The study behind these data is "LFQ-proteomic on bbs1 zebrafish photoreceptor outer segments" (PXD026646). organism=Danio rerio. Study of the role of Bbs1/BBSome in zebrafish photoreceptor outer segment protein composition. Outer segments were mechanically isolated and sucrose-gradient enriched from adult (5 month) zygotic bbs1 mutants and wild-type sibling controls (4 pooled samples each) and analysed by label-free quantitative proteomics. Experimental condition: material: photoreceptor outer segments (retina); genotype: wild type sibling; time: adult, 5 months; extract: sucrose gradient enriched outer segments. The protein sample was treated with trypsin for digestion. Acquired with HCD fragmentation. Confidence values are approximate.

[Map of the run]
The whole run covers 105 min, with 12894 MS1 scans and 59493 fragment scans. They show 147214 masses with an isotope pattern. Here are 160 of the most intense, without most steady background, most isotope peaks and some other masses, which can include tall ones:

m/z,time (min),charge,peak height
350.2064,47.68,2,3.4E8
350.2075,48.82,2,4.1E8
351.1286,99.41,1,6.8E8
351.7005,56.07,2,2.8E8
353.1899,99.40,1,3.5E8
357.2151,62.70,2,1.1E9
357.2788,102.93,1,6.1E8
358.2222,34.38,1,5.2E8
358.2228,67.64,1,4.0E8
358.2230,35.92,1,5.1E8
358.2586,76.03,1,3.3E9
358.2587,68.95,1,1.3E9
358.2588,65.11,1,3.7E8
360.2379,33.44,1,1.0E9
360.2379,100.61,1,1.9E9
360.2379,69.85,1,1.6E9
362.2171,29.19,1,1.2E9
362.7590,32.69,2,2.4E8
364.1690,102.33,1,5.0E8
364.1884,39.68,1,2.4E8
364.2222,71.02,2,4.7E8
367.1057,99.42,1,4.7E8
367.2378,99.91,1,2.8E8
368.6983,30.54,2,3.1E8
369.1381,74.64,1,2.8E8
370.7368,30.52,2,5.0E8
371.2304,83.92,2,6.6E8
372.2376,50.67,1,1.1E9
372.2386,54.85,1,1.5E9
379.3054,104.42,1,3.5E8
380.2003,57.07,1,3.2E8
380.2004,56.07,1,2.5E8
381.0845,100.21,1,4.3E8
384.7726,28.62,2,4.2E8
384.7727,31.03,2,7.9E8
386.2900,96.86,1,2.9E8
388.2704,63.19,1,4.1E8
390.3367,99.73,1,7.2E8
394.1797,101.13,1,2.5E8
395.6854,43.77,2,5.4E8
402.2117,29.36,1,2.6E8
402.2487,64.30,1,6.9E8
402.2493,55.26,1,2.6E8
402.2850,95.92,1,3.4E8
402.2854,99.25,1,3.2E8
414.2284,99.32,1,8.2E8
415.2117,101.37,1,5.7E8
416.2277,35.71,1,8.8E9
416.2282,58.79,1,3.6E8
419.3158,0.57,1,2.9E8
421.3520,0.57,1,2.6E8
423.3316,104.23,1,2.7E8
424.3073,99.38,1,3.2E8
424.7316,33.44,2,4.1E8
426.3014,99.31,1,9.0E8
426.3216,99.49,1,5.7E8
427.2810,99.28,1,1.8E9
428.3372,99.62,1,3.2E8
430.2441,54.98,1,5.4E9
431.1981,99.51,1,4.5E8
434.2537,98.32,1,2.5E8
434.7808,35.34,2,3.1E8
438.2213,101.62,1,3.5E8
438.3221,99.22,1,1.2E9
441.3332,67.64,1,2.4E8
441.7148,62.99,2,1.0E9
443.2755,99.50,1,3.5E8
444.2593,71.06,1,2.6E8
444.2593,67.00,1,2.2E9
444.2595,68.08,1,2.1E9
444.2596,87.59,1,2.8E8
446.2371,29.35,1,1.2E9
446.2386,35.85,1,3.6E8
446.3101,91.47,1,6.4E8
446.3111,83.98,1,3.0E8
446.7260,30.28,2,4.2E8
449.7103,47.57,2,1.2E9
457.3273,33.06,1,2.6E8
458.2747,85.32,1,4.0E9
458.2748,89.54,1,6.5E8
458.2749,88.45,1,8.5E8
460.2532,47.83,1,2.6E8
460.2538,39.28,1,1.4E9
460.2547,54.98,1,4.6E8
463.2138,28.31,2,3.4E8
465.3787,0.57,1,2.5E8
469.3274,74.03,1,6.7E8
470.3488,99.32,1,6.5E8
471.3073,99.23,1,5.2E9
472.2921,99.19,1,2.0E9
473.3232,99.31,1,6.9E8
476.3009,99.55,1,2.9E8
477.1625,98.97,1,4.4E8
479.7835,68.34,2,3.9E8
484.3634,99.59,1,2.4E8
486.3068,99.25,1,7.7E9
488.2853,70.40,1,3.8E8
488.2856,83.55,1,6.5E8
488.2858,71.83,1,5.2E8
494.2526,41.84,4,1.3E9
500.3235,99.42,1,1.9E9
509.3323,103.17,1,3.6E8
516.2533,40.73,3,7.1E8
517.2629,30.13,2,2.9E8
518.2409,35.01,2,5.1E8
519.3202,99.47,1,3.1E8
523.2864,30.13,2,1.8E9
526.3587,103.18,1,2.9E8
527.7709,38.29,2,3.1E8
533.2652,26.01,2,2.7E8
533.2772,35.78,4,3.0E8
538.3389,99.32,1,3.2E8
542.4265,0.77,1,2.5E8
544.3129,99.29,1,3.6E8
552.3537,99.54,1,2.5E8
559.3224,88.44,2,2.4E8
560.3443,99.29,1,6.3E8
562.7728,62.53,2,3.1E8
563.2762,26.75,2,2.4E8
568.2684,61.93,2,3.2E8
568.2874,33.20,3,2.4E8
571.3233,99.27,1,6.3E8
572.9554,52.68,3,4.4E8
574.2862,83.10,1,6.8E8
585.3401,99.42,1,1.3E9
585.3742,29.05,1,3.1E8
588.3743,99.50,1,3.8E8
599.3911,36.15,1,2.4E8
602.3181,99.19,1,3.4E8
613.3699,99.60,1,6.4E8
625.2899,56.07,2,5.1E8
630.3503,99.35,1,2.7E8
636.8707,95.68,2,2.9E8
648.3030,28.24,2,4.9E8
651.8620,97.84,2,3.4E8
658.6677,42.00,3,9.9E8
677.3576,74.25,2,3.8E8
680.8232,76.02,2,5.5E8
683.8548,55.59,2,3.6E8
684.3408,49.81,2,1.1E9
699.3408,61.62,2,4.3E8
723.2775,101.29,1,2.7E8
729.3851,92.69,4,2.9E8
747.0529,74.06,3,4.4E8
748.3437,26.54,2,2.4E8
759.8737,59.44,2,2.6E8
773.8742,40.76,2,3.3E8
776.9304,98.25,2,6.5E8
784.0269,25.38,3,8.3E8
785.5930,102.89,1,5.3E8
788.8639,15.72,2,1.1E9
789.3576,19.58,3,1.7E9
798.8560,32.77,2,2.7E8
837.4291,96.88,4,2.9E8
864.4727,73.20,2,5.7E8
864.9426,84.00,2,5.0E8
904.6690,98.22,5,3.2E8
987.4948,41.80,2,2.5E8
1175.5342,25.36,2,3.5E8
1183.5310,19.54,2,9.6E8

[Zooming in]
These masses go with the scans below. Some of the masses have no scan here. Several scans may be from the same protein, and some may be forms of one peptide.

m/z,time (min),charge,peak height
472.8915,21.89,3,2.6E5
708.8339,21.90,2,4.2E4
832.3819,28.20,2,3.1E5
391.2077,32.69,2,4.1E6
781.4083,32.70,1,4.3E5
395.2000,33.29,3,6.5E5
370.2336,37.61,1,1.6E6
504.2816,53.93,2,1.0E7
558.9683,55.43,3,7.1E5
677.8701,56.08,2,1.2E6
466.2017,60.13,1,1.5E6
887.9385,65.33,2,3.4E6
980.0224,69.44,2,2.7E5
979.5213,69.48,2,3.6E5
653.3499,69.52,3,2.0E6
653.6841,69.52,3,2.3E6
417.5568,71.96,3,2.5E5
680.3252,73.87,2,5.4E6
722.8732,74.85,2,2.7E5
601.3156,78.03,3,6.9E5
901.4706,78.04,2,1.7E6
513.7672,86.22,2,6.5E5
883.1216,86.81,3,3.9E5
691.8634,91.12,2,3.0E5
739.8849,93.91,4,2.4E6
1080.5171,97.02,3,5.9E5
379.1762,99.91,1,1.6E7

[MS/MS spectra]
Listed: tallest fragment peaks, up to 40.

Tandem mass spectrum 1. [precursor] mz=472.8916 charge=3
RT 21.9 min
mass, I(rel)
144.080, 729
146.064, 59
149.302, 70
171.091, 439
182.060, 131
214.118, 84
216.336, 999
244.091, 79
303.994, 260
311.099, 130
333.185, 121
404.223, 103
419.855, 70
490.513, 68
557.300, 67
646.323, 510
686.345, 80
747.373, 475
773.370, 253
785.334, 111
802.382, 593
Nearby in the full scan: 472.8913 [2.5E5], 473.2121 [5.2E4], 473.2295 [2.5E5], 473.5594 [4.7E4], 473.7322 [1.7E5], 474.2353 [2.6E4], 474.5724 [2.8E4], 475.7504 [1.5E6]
Best candidate: VNESDVSEVSHSK
Confidence: 90%
Marked peaks:
214.118  b2
557.300  y5
686.345  y6
773.370  y7

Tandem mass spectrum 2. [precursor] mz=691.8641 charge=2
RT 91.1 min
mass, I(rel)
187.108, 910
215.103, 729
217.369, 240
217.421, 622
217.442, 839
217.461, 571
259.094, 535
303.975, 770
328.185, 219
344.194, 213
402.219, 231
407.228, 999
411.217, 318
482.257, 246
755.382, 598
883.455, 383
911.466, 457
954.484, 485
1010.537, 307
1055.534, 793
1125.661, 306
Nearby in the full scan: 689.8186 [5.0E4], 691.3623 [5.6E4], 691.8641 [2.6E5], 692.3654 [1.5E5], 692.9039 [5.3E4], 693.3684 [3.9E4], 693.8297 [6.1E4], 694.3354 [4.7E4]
Best candidate: DVITAFDLTPYK
Confidence: 90%
Marked peaks:
187.108  a2
215.103  b2
328.185  b3
407.228  y3
411.217  b4-H2O
482.257  b5-H2O
883.455  y7
954.484  y8
1055.534  y9

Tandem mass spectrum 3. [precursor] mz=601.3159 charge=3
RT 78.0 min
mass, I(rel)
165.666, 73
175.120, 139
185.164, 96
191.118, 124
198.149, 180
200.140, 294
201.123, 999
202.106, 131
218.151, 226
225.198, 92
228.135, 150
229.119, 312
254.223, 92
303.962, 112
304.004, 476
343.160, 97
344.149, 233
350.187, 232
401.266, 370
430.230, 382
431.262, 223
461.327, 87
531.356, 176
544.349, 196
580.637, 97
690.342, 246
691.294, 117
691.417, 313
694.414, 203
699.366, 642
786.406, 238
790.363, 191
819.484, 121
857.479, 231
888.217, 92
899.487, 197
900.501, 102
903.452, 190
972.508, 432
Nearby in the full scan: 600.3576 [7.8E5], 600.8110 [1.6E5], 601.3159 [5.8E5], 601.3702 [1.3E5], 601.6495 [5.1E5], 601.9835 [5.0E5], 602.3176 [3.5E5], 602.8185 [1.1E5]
Best candidate: ASGQAFEVILSPTAPDAK
Confidence: 90%
Marked peaks:
200.140  y2-H2O
201.123  y2-NH3
218.151  y2
350.187  y7 2+
430.230  y4
691.294  b7
699.366  y7
786.406  y8
790.363  b8
899.487  y9
903.452  b9

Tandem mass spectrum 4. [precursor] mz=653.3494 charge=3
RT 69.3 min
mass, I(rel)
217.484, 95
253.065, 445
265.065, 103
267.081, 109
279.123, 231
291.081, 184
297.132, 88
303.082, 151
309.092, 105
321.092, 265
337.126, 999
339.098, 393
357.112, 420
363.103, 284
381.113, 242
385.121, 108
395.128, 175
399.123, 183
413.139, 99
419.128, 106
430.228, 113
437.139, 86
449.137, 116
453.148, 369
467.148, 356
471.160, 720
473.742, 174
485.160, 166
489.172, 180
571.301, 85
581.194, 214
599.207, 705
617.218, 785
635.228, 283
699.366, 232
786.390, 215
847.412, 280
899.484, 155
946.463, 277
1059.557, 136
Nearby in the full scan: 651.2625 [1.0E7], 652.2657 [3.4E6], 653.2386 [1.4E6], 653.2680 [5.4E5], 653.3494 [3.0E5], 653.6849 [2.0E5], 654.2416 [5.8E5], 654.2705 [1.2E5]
Relative to scan 3, the neutral mass is about 156.10 Da heavier. Shared peaks include scan 3's y4, y7, y8 and y9. Shifted by that mass: that scan's b7 to 847.412 (b8 here), b8 to 946.463 (b9 here), b9 to 1059.557 (b10 here).
Best candidate: RASGQAFEVILSPTAPDAK
Confidence: 90%
Marked peaks:
430.228  y4
473.742  b9 2+
571.301  b6
699.366  y7
786.390  y8
847.412  b8
899.484  y9
946.463  b9
1059.557  b10

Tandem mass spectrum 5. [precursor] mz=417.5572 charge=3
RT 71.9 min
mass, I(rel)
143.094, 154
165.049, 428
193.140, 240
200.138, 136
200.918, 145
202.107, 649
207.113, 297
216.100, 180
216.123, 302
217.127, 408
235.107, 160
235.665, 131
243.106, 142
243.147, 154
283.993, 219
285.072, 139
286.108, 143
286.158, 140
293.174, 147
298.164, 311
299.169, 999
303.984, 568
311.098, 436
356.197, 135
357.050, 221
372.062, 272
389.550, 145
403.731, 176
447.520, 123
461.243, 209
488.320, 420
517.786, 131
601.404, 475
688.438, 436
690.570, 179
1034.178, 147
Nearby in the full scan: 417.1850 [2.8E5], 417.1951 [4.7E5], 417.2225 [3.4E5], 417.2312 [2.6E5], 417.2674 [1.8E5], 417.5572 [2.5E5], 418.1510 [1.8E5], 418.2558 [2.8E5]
Best candidate: TNIDLSHLIHS picked at isotope +1
Confidence: 80%
Next best: none of these (confidence 20%)
Marked peaks:
216.100  b2
243.106  y2
356.197  y3
403.731  y7 2+
461.243  y8 2+
517.786  y9 2+

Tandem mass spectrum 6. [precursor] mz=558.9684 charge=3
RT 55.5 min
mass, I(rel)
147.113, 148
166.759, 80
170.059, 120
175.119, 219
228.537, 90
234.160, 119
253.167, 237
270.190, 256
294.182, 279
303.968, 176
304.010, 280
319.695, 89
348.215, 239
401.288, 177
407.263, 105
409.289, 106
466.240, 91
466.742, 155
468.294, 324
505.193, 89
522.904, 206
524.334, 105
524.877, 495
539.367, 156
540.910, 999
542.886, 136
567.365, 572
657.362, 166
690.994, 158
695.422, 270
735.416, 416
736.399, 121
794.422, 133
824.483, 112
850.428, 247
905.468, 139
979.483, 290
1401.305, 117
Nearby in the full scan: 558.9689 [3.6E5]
Best candidate: IRPTVQEDGGDVIFK picked at isotope +1
Confidence: 99%
Marked peaks:
147.113  y1
175.119  b3-H2O 2+
253.167  b2-NH3
270.190  b2
294.182  y2
348.215  b6 2+
407.263  y3
468.294  b4
539.367  a5
567.365  b5
695.422  b6
735.416  y7
850.428  y8
979.483  y9

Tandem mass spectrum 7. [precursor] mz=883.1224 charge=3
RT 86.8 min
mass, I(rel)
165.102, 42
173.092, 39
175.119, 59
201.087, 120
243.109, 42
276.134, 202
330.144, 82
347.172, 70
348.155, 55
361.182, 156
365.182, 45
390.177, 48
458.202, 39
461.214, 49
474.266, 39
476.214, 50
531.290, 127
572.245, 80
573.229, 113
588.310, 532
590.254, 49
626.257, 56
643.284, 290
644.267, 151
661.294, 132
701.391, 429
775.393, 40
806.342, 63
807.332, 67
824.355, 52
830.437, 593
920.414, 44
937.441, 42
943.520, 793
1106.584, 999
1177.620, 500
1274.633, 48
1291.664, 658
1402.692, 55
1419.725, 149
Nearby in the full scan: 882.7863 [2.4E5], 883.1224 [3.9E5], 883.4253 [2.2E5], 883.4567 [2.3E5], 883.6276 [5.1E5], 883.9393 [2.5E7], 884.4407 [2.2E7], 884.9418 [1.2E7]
Best candidate: no reliable match

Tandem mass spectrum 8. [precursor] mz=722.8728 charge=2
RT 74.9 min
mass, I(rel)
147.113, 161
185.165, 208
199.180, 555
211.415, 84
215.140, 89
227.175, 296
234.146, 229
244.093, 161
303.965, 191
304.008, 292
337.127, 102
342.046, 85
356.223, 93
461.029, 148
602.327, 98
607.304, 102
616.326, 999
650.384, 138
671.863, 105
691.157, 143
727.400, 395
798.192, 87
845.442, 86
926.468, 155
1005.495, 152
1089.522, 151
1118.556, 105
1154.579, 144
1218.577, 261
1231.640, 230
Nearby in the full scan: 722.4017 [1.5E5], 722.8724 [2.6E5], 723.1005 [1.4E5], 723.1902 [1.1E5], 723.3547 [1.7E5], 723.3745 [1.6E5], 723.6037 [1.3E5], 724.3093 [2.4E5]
Best candidate: ILEYM(ox)EGFLVSK
Confidence: 99%
Marked peaks:
147.113  y1
199.180  a2
227.175  b2
234.146  y2
356.223  b3
650.384  y6
926.468  y8
1089.522  y9
1154.579  y10-CH4SO
1218.577  y10

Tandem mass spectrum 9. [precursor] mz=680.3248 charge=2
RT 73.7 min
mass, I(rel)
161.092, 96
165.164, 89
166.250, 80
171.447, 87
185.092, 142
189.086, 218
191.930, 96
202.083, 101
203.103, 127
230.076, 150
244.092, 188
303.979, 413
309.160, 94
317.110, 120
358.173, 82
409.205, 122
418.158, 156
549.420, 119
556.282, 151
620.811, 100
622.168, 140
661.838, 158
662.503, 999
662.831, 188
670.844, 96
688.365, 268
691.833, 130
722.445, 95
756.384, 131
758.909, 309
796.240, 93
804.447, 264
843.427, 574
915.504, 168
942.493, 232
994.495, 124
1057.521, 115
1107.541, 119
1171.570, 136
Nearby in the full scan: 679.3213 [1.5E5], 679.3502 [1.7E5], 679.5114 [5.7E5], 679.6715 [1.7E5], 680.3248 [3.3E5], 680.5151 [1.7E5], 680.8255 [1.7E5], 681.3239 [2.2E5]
Best candidate: TSNDVSSIFFDK
Confidence: 99%
Marked peaks:
161.092  a2
189.086  b2
317.110  internal SND
409.205  y3
418.158  b4
556.282  y4
756.384  y6
843.427  y7
942.493  y8
1057.521  y9
1171.570  y10

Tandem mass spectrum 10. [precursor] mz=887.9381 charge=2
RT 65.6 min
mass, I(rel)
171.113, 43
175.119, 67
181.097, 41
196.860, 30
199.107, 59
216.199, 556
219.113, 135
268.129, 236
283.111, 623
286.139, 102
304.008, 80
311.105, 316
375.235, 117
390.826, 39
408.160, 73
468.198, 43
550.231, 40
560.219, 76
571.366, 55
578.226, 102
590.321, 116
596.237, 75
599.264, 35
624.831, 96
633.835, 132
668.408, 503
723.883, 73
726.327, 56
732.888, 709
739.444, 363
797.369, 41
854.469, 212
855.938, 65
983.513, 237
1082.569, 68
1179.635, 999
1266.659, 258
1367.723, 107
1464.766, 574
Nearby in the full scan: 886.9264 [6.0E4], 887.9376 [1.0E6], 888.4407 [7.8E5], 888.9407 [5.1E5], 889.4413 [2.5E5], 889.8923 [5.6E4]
Best candidate: M(ox)YPTSPVEDAPPVSLR
Confidence: 75%
Next best: none of these (confidence 25%)
Marked peaks:
171.113  internal PT-CO
175.119  y1
181.097  internal PT-H2O
199.107  internal PT
268.129  internal PTS-H2O
283.111  a2
286.139  internal PTS
311.105  b2
375.235  y3
408.160  b3
578.226  b5-H2O
590.321  y11 2+
596.237  b5
624.831  y12-H2O 2+
633.835  y12 2+
668.408  y6
723.883  y14-H2O 2+
732.888  y14 2+
739.444  y7
854.469  y8
855.938  parent-CH4SO 2+
983.513  y9
1082.569  y10
1179.635  y11
1266.659  y12
1367.723  y13
1464.766  y14

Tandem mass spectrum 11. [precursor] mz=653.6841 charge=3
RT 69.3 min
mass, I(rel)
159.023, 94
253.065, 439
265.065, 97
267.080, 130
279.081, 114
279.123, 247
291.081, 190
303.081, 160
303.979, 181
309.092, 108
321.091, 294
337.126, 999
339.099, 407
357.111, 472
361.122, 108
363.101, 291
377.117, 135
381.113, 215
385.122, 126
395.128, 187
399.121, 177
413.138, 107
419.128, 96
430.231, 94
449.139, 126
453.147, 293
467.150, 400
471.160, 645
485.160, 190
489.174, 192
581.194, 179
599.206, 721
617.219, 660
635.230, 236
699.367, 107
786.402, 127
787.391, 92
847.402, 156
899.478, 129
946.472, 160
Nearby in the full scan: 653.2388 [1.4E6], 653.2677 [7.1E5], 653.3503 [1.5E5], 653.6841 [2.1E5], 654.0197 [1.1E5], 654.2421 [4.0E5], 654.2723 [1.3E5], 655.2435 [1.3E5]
Best candidate: RASGQAFEVILSPTAPDAK picked at isotope +1
Confidence: 85%
Next best: none of these (confidence 15%)
Marked peaks:
430.231  y4
699.367  y7
786.402  y8
847.402  b8
899.478  y9
946.472  b9

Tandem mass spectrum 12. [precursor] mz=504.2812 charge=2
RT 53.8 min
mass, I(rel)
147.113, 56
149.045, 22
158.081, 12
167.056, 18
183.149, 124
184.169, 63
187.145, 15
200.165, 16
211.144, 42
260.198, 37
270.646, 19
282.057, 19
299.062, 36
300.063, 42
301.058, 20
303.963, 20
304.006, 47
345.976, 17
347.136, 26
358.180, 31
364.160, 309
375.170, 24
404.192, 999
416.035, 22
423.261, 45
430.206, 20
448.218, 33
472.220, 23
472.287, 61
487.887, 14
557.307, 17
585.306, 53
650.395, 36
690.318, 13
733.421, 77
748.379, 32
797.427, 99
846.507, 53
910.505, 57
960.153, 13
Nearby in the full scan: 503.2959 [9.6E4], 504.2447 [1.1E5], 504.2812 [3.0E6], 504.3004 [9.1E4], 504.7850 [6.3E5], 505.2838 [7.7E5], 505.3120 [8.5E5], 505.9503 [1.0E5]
Best candidate: none found

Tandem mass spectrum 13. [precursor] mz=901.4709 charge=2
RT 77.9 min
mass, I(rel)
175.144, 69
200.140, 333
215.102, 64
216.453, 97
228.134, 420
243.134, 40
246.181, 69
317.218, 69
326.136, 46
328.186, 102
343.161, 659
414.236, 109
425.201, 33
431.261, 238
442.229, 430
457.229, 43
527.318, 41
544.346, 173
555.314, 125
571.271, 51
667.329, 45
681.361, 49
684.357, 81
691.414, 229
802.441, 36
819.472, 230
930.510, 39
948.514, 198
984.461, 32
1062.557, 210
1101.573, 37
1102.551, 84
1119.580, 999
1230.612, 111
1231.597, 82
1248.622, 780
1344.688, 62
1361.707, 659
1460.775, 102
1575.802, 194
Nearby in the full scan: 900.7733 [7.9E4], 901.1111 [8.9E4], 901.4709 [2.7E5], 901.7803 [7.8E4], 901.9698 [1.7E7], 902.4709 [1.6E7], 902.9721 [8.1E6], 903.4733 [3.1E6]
Best candidate: ASGQAFEVILSPTAPDAK
Confidence: 55%
Next best: AAMKAVVATSRMHEGSR (confidence 15%); none of these (confidence 30%)
Marked peaks for the first candidate:
200.140  y2-H2O
681.361  y7-H2O

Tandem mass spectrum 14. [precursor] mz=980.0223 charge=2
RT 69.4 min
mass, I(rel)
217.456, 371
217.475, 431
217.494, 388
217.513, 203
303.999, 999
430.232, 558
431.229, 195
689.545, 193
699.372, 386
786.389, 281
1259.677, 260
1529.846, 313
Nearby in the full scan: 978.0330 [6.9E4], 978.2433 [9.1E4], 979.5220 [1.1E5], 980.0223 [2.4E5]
Best candidate: RASGQAFEVILSPTAPDAK picked at isotope +1
Confidence: 60%
Next best: none of these (confidence 40%)
Marked peaks:
430.232  y4
699.372  y7
786.389  y8
1259.677  b12

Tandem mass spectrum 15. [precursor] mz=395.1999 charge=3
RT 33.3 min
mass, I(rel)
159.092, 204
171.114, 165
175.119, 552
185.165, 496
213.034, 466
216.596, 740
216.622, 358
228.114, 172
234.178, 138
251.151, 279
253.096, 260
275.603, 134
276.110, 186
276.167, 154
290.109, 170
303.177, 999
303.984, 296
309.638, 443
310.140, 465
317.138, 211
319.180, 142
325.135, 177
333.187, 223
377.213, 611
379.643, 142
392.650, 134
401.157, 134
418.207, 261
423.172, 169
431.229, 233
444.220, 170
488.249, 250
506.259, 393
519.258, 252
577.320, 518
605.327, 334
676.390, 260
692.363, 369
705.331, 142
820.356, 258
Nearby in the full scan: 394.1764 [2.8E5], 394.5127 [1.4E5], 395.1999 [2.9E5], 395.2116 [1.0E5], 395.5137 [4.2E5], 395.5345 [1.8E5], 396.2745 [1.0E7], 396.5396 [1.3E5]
Best candidate: ILHDWTDQR
Confidence: 95%
Marked peaks:
159.092  imm(W)
175.119  y1
303.177  y2
418.207  y3
519.258  y4
705.331  y5
820.356  y6

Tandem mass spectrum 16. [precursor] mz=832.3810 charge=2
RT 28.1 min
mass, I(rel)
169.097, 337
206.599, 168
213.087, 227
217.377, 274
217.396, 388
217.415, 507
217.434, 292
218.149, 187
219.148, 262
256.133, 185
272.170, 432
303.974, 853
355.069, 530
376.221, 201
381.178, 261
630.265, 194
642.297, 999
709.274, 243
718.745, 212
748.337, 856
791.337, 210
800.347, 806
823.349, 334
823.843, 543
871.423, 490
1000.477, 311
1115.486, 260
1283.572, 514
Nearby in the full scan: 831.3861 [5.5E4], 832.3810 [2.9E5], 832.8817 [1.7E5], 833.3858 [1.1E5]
Best candidate: PAPDPADEPNTSAEPR
Confidence: 90%
Marked peaks:
169.097  b2
213.087  internal PD
272.170  y2
381.178  b4
642.297  y12 2+
748.337  y14 2+
871.423  y8
1000.477  y9
1115.486  y10
1283.572  y12

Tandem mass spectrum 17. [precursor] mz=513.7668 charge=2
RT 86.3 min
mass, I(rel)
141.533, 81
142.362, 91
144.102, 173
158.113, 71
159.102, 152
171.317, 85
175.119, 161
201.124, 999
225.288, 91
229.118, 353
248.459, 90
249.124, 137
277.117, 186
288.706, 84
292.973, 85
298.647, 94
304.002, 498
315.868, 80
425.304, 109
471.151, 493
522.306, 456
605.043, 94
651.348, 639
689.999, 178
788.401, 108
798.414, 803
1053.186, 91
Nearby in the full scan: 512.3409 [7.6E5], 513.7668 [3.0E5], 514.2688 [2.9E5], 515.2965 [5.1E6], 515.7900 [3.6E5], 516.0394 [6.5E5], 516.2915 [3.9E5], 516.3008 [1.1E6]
Best candidate: DLFEALYR
Confidence: 85%
Next best: none of these (confidence 15%)
Marked peaks:
175.119  y1
201.124  a2
229.118  b2
249.124  internal FE-CO
277.117  internal FE
522.306  y4
651.348  y5
798.414  y6

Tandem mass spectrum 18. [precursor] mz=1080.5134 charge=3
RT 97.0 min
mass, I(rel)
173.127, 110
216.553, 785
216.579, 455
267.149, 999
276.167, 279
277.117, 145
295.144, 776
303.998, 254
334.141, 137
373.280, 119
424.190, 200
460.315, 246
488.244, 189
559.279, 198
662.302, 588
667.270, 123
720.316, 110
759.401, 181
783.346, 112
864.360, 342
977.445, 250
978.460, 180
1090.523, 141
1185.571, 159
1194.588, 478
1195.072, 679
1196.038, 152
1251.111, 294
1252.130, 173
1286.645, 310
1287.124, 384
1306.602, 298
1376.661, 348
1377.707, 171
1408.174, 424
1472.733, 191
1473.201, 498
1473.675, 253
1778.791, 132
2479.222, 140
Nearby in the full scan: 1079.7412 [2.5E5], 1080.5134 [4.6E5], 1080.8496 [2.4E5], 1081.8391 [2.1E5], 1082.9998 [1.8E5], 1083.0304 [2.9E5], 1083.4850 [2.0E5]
Best candidate: FFEGGEAITTGAAHAESSVTEDDDEIVSLIK picked at isotope +1
Confidence: 90%
Marked peaks:
267.149  a2
295.144  b2
334.141  internal FEG
373.280  y3
424.190  b3
460.315  y4
667.270  b6
1185.571  y23-H2O 2+
1194.588  y23 2+
1251.111  y24 2+
1286.645  y25 2+
1376.661  y12
1408.174  y28 2+

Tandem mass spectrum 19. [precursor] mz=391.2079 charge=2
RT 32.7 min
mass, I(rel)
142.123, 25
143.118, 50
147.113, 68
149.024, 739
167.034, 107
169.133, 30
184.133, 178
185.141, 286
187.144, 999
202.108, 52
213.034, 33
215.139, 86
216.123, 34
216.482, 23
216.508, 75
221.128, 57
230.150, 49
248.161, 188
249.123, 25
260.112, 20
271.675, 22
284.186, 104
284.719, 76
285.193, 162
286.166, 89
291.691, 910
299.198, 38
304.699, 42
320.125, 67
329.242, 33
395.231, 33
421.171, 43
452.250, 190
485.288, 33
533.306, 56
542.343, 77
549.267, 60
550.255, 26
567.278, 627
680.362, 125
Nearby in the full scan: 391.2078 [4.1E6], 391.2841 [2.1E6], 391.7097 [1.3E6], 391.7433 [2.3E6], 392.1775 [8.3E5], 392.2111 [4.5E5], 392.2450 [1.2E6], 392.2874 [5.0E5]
Best candidate: TLDGFTK
Confidence: 99%
Marked peaks:
147.113  y1
187.144  a2
215.139  b2
221.128  internal FT-CO
230.150  y2-H2O
248.161  y2
249.123  internal FT
320.125  internal DGF
395.231  y3
421.171  internal DGFT
452.250  y4
549.267  y5-H2O
550.255  y5-NH3
567.278  y5
680.362  y6

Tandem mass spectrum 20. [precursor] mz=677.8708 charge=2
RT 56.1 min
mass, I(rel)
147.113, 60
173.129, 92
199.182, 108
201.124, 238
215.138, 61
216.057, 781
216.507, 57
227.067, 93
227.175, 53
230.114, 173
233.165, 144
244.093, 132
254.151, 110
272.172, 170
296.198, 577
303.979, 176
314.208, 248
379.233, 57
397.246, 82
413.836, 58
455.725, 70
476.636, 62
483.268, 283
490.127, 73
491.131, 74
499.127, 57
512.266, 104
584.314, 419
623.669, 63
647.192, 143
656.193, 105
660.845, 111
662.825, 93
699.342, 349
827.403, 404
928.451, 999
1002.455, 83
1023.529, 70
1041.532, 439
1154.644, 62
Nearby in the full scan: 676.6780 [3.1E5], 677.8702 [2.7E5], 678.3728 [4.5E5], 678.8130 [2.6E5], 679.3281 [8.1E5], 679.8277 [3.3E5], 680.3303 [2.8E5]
Best candidate: LSILTQDTPNPR
Confidence: 99%
Marked peaks:
173.129  a2
199.182  internal IL-CO
201.124  b2
215.138  internal LT
227.175  internal IL
230.114  internal TQ
244.093  internal QD
272.172  y2
296.198  b3-H2O
314.208  b3
455.725  y8-H2O 2+
483.268  y4
512.266  y9-H2O 2+
584.314  y5
699.342  y6
827.403  y7
928.451  y8
1023.529  y9-H2O
1041.532  y9

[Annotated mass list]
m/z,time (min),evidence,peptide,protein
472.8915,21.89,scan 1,VNESDVSEVSHSK,dlg2
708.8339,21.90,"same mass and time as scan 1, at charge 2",VNESDVSEVSHSK,dlg2
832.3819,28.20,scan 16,PAPDPADEPNTSAEPR,usp5
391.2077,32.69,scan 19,TLDGFTK,p4hb
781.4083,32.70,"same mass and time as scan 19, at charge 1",TLDGFTK,p4hb
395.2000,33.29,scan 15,ILHDWTDQR,asmt
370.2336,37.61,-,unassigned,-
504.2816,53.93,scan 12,unassigned,-
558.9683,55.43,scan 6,IRPTVQEDGGDVIFK picked at isotope +1,Uncharacterized protein isoform X1 (A0AC58H2B1)
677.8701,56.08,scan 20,LSILTQDTPNPR,Uncharacterized protein isoform X1 (A0AC58H2B1)
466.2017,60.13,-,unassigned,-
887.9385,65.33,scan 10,M(ox)YPTSPVEDAPPVSLR (uncertain),-
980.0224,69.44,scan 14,RASGQAFEVILSPTAPDAK picked at isotope +1 (uncertain),"stmn1b, if the peptide is right"
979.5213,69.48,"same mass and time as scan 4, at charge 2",RASGQAFEVILSPTAPDAK,stmn1b
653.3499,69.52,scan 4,RASGQAFEVILSPTAPDAK,stmn1b
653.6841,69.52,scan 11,RASGQAFEVILSPTAPDAK picked at isotope +1,stmn1b
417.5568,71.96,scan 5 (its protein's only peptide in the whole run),TNIDLSHLIHS picked at isotope +1 (uncertain),"fxn, if the peptide is right (rests on one peptide)"
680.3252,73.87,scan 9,TSNDVSSIFFDK,gpr37l1b
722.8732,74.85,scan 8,ILEYM(ox)EGFLVSK,asmt
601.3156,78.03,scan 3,ASGQAFEVILSPTAPDAK,stmn1b
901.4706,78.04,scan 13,ASGQAFEVILSPTAPDAK (uncertain),"stmn1b, if the peptide is right"
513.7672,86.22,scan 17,DLFEALYR,asmt
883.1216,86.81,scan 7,unassigned,-
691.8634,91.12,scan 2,DVITAFDLTPYK,asmt
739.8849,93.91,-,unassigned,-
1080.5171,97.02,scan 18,FFEGGEAITTGAAHAESSVTEDDDEIVSLIK picked at isotope +1,Uncharacterized protein isoform X1 (A0AC58H2B1)
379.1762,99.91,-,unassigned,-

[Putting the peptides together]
- Scans 2, 8, 15 and 17: 4 peptides of Acetylserotonin O-methyltransferase (asmt, A0A8M3B5X1). These scans cover residues 12-23, 142-149, 171-182 and 254-262 of its 346 residues.
- Scans 3, 4 and 11: 2 peptides of Stathmin (stmn1b, Q568Q7). These scans cover residues 16-34 of its 149 residues. Scans 13 and 14 may belong here too.
- Scans 6, 18 and 20: 3 peptides of Uncharacterized protein isoform X1 (zgc:110319, A0AC58H2B1). These scans cover residues 52-63, 137-167 and 174-188 of its 256 residues.